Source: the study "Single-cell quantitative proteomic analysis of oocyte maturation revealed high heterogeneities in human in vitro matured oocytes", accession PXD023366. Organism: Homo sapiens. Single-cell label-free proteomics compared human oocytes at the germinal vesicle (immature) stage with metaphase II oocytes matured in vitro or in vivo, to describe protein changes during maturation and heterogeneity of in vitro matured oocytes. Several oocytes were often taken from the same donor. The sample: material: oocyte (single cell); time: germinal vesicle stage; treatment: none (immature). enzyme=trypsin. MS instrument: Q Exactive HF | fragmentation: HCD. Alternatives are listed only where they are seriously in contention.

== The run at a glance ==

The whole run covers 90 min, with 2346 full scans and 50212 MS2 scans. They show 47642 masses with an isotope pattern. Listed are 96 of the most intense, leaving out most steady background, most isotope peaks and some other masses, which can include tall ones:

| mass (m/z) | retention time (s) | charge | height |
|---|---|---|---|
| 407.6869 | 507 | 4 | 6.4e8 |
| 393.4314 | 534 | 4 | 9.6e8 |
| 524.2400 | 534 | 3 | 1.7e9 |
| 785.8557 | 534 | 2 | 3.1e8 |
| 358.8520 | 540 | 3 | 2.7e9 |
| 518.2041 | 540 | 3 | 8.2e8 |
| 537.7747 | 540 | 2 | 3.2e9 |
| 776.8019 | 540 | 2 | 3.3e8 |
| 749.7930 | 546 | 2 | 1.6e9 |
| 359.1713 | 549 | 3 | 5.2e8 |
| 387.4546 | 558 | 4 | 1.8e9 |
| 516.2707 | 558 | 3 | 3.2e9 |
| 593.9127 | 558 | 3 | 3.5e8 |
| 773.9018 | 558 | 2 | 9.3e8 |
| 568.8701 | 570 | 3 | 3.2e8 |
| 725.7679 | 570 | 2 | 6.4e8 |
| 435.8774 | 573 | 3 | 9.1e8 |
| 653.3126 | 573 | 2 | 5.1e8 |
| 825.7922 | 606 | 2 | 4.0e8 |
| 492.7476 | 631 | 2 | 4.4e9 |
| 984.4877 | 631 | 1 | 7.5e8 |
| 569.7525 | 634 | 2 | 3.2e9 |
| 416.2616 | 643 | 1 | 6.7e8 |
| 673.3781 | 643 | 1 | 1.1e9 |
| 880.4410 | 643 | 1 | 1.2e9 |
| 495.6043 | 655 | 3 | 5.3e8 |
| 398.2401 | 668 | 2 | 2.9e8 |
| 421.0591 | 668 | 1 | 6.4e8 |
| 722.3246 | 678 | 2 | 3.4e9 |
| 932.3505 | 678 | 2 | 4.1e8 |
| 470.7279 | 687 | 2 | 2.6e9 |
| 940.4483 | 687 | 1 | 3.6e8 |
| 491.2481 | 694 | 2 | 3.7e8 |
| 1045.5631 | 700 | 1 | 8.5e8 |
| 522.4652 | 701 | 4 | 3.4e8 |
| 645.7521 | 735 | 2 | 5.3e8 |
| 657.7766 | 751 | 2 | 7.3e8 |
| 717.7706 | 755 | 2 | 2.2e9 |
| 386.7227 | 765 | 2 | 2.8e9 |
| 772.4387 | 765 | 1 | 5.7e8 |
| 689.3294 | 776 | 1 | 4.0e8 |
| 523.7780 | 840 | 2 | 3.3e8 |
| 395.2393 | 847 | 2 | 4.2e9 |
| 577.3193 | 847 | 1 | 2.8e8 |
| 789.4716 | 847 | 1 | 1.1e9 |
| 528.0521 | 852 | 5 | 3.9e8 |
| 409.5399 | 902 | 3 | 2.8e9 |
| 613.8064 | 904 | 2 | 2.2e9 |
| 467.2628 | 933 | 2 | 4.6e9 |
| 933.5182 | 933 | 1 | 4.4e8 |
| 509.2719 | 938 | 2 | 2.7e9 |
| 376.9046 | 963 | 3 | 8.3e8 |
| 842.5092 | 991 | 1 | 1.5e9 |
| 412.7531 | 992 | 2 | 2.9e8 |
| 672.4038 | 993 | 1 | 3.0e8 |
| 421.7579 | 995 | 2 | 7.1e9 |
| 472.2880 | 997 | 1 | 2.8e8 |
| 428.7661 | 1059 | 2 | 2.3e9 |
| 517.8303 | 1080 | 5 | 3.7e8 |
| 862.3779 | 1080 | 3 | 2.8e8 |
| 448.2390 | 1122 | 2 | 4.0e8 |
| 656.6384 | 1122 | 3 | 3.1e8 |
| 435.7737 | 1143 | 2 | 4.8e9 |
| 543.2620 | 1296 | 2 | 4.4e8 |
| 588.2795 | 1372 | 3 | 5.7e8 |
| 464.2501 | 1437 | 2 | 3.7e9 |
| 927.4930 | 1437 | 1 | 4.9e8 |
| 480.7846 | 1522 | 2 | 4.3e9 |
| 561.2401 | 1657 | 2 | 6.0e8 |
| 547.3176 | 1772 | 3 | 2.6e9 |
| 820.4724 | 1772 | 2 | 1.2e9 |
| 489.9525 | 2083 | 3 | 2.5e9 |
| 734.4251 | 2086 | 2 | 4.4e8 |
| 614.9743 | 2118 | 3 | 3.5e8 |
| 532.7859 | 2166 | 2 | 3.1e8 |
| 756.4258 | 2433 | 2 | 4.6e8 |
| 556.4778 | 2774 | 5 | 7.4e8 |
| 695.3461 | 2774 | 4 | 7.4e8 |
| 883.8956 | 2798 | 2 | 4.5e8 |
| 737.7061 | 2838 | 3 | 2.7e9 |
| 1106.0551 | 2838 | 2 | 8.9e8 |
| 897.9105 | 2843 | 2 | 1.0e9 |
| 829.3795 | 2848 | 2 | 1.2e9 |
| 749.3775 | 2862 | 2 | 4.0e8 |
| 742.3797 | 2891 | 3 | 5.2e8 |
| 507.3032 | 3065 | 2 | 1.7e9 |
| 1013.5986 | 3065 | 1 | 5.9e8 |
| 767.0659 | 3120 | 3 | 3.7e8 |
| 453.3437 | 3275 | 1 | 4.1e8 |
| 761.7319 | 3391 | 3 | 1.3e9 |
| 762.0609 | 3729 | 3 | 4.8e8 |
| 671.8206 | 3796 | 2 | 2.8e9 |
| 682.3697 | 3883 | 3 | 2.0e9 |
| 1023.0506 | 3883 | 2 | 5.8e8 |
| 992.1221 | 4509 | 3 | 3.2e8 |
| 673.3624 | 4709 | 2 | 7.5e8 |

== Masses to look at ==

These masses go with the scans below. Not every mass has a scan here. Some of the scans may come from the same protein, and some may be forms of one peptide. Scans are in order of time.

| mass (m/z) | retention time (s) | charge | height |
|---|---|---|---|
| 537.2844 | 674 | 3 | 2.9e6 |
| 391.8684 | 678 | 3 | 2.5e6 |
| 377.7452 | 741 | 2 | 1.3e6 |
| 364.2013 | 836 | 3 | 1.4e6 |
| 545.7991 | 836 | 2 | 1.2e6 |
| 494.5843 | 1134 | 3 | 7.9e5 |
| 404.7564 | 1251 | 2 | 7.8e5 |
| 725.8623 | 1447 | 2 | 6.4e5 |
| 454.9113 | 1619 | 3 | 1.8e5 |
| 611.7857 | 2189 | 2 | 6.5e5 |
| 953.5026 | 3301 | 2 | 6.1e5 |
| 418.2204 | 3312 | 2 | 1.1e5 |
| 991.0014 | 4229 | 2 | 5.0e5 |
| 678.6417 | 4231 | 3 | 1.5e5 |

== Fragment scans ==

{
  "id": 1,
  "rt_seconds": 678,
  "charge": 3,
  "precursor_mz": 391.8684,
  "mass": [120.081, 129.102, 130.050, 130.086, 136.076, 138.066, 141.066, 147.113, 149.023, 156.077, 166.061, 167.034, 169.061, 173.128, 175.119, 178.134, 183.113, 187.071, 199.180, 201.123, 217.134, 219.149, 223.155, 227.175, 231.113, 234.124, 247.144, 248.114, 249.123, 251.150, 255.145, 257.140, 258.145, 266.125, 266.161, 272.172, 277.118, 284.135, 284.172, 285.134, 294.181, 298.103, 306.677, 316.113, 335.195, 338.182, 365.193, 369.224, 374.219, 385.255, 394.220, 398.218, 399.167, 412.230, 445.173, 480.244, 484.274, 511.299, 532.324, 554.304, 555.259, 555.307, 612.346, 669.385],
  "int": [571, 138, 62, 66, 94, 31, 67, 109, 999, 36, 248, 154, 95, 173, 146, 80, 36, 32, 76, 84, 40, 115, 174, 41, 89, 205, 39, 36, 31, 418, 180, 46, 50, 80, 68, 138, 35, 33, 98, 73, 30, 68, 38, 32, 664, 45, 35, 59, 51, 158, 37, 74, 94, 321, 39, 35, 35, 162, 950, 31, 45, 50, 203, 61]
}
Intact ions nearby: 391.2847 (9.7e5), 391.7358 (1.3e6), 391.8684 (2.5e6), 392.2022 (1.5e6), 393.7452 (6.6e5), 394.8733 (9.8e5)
Rank 1: EGEFVTVGAHK (prob. 99%)
From: Kinesin-like protein KIF13B (KIF13B, Q9NQT8)
Interpreted peaks: y(1) at 147.113, y(2) at 284.172, y(4) at 412.230, y(5) at 511.299, y(6) at 612.346, y(6)^2+ at 306.677, b(2) at 187.071, b(3) at 316.113, y(1)-H2O at 129.102, y(1)-NH3 at 130.086, y(2)-H2O at 266.161, y(3)-NH3 at 338.182, y(4)-H2O at 394.220, b(2)-H2O at 169.061, b(3)-H2O at 298.103, b(4)-H2O at 445.173, int. TVG at 258.145, int. GAH at 266.125, int. VGAH at 365.193, imm F at 120.081

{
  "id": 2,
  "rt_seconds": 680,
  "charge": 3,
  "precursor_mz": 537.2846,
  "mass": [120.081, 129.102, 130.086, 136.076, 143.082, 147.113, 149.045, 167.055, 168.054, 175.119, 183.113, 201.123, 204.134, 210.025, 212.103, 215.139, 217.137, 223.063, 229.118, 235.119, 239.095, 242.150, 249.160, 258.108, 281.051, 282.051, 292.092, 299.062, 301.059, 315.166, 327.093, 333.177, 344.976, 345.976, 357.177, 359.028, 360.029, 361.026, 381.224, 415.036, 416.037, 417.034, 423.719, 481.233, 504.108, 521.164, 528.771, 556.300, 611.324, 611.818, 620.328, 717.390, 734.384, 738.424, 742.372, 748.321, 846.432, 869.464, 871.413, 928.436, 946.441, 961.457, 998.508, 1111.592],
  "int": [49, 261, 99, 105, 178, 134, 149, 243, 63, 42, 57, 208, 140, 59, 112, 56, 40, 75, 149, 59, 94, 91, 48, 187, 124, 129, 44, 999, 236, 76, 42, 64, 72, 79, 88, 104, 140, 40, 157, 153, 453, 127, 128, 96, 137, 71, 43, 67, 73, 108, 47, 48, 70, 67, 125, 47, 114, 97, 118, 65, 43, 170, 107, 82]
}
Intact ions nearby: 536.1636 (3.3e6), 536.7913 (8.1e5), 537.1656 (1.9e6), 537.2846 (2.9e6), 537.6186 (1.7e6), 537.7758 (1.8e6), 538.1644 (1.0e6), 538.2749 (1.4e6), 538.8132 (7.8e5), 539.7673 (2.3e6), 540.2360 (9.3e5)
Rank 1: AADLQLEMTQKPHK (prob. 99%)
From: Branched-chain-amino-acid aminotransferase, mitochondrial (BCAT2, O15382)
Interpreted peaks: y(1) at 147.113, y(3) at 381.224, y(6) at 738.424, y(7) at 869.464, y(8) at 998.508, y(9) at 1111.592, y(9)^2+ at 556.300, y(10)^2+ at 620.328, y(12)^2+ at 734.384, b(2) at 143.082, b(3) at 258.108, y(1)-H2O at 129.102, y(1)-NH3 at 130.086, y(10)-H2O^2+ at 611.324, y(10)-NH3^2+ at 611.818, int. DLQ at 357.177

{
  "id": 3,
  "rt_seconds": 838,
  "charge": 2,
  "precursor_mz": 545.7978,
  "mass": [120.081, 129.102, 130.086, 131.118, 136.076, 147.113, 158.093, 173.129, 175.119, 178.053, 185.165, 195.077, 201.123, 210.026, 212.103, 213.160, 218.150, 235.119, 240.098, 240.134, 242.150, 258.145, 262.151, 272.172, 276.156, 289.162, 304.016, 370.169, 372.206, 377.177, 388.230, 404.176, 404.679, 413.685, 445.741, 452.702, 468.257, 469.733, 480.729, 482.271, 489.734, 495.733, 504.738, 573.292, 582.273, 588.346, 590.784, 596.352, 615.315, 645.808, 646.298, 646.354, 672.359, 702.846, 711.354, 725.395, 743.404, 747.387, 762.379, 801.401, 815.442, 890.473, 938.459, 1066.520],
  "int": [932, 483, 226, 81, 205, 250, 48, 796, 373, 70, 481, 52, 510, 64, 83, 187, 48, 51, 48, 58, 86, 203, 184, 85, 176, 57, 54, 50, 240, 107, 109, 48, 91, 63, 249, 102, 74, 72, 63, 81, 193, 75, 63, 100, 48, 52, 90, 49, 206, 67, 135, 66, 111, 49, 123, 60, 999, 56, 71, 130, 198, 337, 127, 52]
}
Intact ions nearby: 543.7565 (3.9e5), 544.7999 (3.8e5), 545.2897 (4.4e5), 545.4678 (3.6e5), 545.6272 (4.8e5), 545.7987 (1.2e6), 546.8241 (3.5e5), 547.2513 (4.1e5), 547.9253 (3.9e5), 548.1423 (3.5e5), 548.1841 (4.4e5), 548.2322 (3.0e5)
Rank 1: SLFPVRDEK (prob. 99%)
From: Kinesin-like protein KIF13B (KIF13B, Q9NQT8)
Interpreted peaks: y(1) at 147.113, y(2) at 276.156, y(5) at 646.354, y(6) at 743.404, y(6)^2+ at 372.206, y(7) at 890.473, y(7)^2+ at 445.741, b(2) at 201.123, b(7) at 815.442, y(1)-H2O at 129.102, y(1)-NH3 at 130.086, y(2)-H2O at 258.145, y(6)-H2O at 725.395, a(2) at 173.129, int. PVRD at 468.257, imm F at 120.081
Probably mixed in: IVLQNGAHEVFNHR, 3+, precursor 545.29. Ions: y(1) at 175.119, b(2) at 213.160, y(4) at 573.292, y(5) at 672.359, y(6) at 801.401, y(7) at 938.459, y(9) at 1066.520

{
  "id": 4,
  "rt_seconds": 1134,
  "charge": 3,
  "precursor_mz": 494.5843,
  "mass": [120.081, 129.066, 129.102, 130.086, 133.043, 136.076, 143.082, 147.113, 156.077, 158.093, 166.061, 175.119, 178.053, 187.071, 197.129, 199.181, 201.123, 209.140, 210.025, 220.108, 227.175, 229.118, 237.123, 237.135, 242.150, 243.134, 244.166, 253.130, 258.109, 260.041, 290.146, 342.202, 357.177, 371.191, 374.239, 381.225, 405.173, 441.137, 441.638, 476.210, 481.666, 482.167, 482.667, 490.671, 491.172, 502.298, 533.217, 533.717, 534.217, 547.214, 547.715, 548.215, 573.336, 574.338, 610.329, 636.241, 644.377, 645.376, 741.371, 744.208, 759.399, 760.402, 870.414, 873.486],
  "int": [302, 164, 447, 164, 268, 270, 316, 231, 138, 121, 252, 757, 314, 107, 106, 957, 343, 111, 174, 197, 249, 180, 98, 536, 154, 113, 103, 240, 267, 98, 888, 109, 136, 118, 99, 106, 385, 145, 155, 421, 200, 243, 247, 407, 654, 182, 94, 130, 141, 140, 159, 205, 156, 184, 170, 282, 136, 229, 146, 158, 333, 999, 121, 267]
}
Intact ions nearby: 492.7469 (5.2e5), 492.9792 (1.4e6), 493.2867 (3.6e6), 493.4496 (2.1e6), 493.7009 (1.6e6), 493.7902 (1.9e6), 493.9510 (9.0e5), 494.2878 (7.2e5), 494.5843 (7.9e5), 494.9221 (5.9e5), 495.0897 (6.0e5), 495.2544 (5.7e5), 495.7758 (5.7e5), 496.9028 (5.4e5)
Compared with scan 2, this peptide measures about 128.10 Da lighter. Shared peaks include scan 2's b(2) and b(3). Shifted by that mass: that scan's y(3) to 253.130 (y(2) here), y(6) to 610.329 (y(5) here), y(8) to 870.414 (y(7) here).
Rank 1: AADLQLEMTQKPH (prob. 90%)
From: Branched-chain-amino-acid aminotransferase, mitochondrial (BCAT2, O15382)
Interpreted peaks: y(1) at 156.077, y(2) at 253.130, y(3) at 381.225, y(5) at 610.329, y(7) at 870.414, b(2) at 143.082, b(3) at 258.109, b(4) at 371.191, b(7) at 741.371

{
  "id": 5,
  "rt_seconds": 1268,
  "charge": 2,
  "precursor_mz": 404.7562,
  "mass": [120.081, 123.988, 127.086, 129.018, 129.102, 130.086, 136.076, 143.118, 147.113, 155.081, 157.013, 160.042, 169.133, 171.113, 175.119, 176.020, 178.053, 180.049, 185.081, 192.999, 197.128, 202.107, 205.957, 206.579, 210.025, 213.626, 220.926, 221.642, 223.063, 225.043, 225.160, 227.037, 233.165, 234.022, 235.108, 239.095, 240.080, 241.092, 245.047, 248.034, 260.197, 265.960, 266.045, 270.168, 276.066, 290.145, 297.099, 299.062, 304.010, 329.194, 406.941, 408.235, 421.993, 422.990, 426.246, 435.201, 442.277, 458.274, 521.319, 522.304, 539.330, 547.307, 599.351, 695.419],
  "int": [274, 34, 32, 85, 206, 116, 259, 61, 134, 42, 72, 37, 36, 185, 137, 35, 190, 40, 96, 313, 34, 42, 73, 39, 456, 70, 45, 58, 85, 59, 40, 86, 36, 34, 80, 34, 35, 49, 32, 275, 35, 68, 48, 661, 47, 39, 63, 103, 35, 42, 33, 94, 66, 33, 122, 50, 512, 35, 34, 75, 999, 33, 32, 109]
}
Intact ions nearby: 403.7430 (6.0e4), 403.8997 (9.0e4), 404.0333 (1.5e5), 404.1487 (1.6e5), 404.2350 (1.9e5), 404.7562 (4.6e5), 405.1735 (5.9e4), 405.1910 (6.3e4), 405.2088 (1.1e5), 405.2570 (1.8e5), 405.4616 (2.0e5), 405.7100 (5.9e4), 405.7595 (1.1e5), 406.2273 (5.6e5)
Rank 1: LGVPPGRL (prob. 95%)
From: T-cell leukemia/lymphoma protein 1B (TCL1B, O95988)
Interpreted peaks: y(4) at 442.277, y(4)^2+ at 221.642, y(5) at 539.330, y(5)^2+ at 270.168, y(7) at 695.419, b(2) at 171.113, y(5)-NH3 at 522.304, a(2) at 143.118, int. PPGR at 408.235

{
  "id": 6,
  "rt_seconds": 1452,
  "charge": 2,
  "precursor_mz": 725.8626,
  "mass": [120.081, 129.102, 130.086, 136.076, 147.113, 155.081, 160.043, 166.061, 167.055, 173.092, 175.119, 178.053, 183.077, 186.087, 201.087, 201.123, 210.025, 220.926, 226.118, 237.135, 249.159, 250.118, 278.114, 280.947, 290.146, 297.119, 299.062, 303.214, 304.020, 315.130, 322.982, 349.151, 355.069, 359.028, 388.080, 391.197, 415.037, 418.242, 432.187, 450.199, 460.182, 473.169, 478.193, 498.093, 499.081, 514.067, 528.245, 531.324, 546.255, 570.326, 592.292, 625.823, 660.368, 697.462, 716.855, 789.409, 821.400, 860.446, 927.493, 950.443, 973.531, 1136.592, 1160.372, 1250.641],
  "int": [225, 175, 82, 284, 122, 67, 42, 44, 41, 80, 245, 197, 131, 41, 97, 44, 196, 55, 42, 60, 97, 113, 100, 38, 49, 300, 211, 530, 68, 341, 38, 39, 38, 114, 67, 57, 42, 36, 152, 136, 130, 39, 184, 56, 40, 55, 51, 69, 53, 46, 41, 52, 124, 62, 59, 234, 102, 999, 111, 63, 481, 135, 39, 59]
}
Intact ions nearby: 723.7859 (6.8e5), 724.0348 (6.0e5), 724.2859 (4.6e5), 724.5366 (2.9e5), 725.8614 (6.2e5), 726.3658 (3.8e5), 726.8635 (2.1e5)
Rank 1: EANYIAEELDKR (prob. 99%)
From: Kinesin-like protein KIF13B (KIF13B, Q9NQT8)
Interpreted peaks: y(1) at 175.119, y(2) at 303.214, y(3) at 418.242, y(4) at 531.324, y(5) at 660.368, y(6) at 789.409, y(7) at 860.446, y(8) at 973.531, y(9) at 1136.592, y(10) at 1250.641, y(10)^2+ at 625.823, b(2) at 201.087, b(3) at 315.130, b(4) at 478.193, b(2)-H2O at 183.077, b(3)-H2O at 297.119, b(4)-H2O at 460.182, a(2) at 173.092, a(4) at 450.199, parent-H2O^2+ at 716.855, int. AN at 186.087, int. NY-CO at 250.118, int. NY at 278.114, int. ANY at 349.151, int. NYI at 391.197, imm Y at 136.076

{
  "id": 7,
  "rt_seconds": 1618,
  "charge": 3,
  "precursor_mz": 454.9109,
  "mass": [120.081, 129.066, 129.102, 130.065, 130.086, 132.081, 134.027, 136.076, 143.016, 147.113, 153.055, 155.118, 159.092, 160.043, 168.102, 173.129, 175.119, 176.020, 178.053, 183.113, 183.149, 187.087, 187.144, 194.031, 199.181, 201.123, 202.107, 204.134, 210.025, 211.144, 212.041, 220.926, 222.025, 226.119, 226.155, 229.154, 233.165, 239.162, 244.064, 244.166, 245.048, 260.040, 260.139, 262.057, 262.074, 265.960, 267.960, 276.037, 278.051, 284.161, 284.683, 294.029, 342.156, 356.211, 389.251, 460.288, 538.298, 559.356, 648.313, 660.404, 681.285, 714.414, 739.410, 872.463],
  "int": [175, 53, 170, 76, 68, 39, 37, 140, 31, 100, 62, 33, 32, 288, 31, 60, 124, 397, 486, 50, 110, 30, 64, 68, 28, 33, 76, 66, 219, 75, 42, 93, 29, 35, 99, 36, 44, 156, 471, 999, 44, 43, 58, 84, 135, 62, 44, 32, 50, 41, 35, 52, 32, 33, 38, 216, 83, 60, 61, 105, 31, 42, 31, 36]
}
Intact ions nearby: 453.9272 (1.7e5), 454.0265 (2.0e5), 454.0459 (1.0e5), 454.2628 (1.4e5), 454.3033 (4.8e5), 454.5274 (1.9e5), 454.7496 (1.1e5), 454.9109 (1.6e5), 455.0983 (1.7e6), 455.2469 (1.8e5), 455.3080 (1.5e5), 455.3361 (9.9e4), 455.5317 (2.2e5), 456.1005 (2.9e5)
Rank 1: TWTFRPQLEGK (prob. 90%)
From: Nucleoplasmin-2 (NPM2, Q86SE8)
Interpreted peaks: y(1) at 147.113, y(2) at 204.134, y(9)^2+ at 538.298, y(1)-H2O at 129.102, y(1)-NH3 at 130.086, a(2) at 260.139, imm F at 120.081, imm W at 159.092

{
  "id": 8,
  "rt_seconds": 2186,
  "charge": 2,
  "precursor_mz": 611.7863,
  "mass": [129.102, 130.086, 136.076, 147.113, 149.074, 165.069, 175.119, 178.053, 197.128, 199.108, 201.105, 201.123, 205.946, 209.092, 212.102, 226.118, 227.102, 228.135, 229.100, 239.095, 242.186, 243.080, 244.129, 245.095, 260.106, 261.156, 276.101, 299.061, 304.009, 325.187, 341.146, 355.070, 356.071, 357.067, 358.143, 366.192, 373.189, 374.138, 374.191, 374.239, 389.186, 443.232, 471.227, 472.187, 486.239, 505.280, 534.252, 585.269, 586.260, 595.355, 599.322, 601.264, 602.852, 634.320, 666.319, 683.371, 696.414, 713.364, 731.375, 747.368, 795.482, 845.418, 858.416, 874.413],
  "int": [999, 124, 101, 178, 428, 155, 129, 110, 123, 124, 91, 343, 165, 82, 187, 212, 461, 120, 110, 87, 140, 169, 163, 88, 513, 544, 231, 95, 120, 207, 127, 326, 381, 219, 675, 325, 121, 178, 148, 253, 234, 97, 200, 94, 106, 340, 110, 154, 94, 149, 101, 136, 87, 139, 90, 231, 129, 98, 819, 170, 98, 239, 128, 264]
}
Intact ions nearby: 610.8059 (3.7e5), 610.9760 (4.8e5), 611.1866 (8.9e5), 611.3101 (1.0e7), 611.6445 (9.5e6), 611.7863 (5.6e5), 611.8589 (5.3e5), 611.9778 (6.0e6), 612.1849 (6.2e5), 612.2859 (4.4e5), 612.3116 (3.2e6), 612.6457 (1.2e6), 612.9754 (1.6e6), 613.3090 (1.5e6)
Rank 1: DIESLMSEGNK (prob. 65%) or IDDFNDELNK (prob. 10%)
From: Kinesin-like protein KIF13B (KIF13B, Q9NQT8) (or a close relative), if the peptide is right
Interpreted peaks, taking the likeliest candidate: y(1) at 147.113, y(2) at 261.156, y(5) at 534.252, y(1)-H2O at 129.102, y(1)-NH3 at 130.086, y(2)-NH3 at 244.129, a(2) at 201.123
Probably mixed in: MQLKPM[Oxidation]EINPEMLNK, 3+, precursor 611.31. Ions: b(2) at 260.106, b(3) at 373.189, y(3) at 374.239, y(4) at 505.280, y(5) at 634.320, y(6) at 731.375, y(7) at 845.418, b(7) at 874.413

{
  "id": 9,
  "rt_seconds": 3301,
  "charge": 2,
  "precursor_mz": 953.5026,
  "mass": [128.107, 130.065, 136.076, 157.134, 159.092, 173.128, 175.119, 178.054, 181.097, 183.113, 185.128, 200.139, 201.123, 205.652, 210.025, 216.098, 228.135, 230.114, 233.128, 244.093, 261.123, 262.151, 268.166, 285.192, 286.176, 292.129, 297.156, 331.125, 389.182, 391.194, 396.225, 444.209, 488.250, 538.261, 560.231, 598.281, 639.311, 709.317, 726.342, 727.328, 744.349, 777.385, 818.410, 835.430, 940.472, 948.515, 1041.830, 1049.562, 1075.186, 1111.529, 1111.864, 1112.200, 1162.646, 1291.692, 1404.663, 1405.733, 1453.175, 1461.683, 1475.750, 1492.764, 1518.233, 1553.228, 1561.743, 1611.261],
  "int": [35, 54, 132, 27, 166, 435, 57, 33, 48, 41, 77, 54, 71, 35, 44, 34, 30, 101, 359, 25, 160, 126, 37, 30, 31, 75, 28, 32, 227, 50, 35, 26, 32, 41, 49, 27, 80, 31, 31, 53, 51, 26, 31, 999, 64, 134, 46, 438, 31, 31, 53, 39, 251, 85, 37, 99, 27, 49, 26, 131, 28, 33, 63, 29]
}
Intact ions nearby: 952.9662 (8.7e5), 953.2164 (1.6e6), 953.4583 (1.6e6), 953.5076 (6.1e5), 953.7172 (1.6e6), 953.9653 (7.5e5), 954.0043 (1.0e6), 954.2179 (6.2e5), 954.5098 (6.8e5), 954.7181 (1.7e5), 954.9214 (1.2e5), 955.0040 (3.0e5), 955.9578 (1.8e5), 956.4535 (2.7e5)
Rank 1: LATQSNEITIPVTFESR (prob. 99%)
From: Heat shock protein beta-1 (HSPB1, P04792)
Interpreted peaks: y(1) at 175.119, y(2) at 262.151, y(3) at 391.194, y(4) at 538.261, y(5) at 639.311, y(7) at 835.430, y(8) at 948.515, y(9) at 1049.562, y(10) at 1162.646, y(11) at 1291.692, y(12) at 1405.733, y(13) at 1492.764, b(2) at 185.128, b(3) at 286.176, b(7) at 744.349, y(7)-NH3 at 818.410, y(13)-NH3 at 1475.750, b(3)-H2O at 268.166, b(4)-H2O at 396.225, b(6)-NH3 at 598.281, b(7)-H2O at 726.342, b(7)-NH3 at 727.328, b(9)-H2O at 940.472, a(2) at 157.134, int. VT-CO at 173.128, int. VT-H2O at 183.113, int. VT at 201.123, int. QS at 216.098, int. TQ at 230.114, int. NE at 244.093, int. SNE at 331.125, int. SNEI at 444.209

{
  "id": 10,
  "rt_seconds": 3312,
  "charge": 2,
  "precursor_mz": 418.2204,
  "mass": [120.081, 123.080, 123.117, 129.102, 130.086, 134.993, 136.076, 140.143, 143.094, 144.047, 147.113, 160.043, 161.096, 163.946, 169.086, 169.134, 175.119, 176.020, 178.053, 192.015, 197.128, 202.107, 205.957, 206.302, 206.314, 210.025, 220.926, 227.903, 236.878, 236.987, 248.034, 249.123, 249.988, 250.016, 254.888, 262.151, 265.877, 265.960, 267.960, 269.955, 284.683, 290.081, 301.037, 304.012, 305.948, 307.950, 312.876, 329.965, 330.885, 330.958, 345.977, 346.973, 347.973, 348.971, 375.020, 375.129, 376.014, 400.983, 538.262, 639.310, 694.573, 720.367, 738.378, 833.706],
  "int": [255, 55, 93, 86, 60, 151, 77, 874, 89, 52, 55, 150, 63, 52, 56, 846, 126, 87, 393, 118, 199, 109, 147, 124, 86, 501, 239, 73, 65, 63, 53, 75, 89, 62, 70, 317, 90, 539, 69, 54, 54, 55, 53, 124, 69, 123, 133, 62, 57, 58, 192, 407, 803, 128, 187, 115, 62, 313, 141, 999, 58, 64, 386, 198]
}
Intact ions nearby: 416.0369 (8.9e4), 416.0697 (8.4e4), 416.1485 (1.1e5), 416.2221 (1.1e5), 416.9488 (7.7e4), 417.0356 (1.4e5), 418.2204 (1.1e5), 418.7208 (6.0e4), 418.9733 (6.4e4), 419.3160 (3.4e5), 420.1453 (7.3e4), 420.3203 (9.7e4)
Compared with scan 9, the neutral mass is about 1070.56 Da lighter. Shared peaks include that scan's y(1), y(2), y(4) and y(5).
Rank 1: PVTFESR (prob. 98%)
From: Heat shock protein beta-1 (HSPB1, P04792)
Interpreted peaks: y(1) at 175.119, y(2) at 262.151, y(4) at 538.262, y(5) at 639.310, y(6) at 738.378, b(2) at 197.128, y(6)-H2O at 720.367, a(2) at 169.134, imm F at 120.081

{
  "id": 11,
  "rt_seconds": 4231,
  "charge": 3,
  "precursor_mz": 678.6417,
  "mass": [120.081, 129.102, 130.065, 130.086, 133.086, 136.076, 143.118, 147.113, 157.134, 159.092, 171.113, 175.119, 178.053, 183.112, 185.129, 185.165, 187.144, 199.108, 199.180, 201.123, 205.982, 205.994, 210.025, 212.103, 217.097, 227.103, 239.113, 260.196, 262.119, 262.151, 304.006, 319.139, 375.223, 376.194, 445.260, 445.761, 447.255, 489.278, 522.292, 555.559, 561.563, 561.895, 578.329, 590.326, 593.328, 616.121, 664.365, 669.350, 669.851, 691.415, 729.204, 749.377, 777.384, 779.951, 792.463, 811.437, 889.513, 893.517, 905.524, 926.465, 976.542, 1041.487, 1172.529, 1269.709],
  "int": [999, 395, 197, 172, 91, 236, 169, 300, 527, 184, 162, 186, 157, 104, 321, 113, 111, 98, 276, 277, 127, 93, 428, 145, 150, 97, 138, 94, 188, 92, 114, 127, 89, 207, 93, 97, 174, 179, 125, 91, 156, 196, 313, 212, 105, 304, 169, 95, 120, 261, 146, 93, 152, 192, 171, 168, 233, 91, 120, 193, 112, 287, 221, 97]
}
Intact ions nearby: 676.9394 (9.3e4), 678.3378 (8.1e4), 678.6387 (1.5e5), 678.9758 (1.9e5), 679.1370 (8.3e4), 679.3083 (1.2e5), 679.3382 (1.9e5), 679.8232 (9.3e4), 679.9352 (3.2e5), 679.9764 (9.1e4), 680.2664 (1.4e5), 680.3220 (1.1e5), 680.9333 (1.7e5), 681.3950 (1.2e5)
Rank 1: FNGEDIDTISPTLGFNIK with an iron(III) ion in place of three protons (+52.911 Da); the site is not settled (prob. 90%)
From: ADP-ribosylation factor-like protein 2 (ARL2, P36404)
Interpreted peaks: y(1) at 147.113, y(2) at 260.196, y(5) at 578.329, y(6) at 691.415, y(7) at 792.463, y(8) at 889.513, y(8)^2+ at 445.260, y(9) at 976.542, b(2) at 262.119, b(3) at 319.139, b(5) at 616.121, b(6) at 729.204, y(1)-H2O at 129.102, y(1)-NH3 at 130.086, imm F at 120.081, y(8)^2+ M+1 at 445.761

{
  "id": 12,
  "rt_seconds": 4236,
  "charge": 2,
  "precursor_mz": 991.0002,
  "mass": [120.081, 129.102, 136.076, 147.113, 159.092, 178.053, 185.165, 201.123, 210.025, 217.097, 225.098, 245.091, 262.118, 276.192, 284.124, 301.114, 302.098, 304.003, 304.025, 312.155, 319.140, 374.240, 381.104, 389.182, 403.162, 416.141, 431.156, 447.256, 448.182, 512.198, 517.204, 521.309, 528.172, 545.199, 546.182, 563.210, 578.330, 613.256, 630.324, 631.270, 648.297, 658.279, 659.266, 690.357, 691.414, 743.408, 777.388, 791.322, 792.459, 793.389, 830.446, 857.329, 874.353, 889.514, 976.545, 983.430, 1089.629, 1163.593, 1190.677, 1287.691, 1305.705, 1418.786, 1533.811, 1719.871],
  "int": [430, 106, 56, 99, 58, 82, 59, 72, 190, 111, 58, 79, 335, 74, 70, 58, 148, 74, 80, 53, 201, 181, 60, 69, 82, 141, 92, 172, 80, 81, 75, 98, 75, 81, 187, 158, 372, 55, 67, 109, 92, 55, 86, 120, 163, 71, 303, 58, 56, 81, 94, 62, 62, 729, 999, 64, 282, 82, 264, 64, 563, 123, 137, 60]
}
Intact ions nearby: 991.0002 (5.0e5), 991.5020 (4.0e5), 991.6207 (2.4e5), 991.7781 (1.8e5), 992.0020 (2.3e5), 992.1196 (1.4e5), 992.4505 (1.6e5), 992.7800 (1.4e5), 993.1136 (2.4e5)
Relative to scan 11, this peptide measures about 52.92 Da lighter. The peaks in common include scan 11's b(2), b(3), y(1), y(5), y(6), y(7), y(8) and y(9). Moved by the same mass: scan 11's b(5) to 563.210.
Rank 1: FNGEDIDTISPTLGFNIK (prob. 99%)
From: ADP-ribosylation factor-like protein 2 (ARL2, P36404)
Interpreted peaks: y(1) at 147.113, y(3) at 374.240, y(4) at 521.309, y(5) at 578.330, y(6) at 691.414, y(7) at 792.459, y(8) at 889.514, y(9) at 976.545, y(10) at 1089.629, y(11) at 1190.677, y(12) at 1305.705, y(13) at 1418.786, y(14) at 1533.811, y(16) at 1719.871, b(2) at 262.118, b(3) at 319.140, b(4) at 448.182, b(5) at 563.210, b(7) at 791.322, y(1)-H2O at 129.102, y(12)-H2O at 1287.691, b(2)-NH3 at 245.091, b(4)-NH3 at 431.156, b(5)-H2O at 545.199, b(5)-NH3 at 546.182, b(6)-H2O at 658.279, b(6)-NH3 at 659.266, b(8)-H2O at 874.353, int. IS at 201.123, int. NGE at 301.114, int. GED at 302.098, int. NGED at 416.141, int. PTLGFN at 630.324, imm F at 120.081

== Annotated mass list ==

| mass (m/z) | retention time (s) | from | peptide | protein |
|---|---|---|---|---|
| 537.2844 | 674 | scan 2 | AADLQLEMTQKPHK | BCAT2 |
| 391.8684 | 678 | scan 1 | EGEFVTVGAHK | KIF13B |
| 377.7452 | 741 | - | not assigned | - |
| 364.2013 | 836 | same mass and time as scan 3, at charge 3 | SLFPVRDEK | KIF13B |
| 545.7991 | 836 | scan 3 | SLFPVRDEK | KIF13B |
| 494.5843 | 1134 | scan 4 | AADLQLEMTQKPH | BCAT2 |
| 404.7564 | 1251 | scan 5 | LGVPPGRL | TCL1B |
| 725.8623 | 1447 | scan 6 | EANYIAEELDKR | KIF13B |
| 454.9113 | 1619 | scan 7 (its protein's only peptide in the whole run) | TWTFRPQLEGK | NPM2 (rests on one peptide) |
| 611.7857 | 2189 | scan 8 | DIESLMSEGNK (uncertain) | KIF13B (or a close relative), if the peptide is right |
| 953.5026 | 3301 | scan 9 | LATQSNEITIPVTFESR | HSPB1 |
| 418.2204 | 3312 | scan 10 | PVTFESR | HSPB1 |
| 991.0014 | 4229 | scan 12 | FNGEDIDTISPTLGFNIK | ARL2 |
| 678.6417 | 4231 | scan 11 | FNGEDIDTISPTLGFNIK, carrying an iron(III) ion in place of three protons (+52.911 Da) at an undetermined site | ARL2 |

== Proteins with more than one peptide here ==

- Scans 1, 3 and 6: 3 peptides of Kinesin-like protein KIF13B (KIF13B, Q9NQT8). These scans cover residues 699-710, 1467-1475 and 1703-1713 of its 1826 residues. Scan 8 may belong here too.
- Scans 2 and 4: 2 peptides of Branched-chain-amino-acid aminotransferase, mitochondrial (BCAT2, O15382). These scans cover residues 34-47 of its 392 residues.
- Scans 9 and 10: 2 peptides of Heat shock protein beta-1 (HSPB1, P04792). These scans cover residues 172-188 of its 205 residues.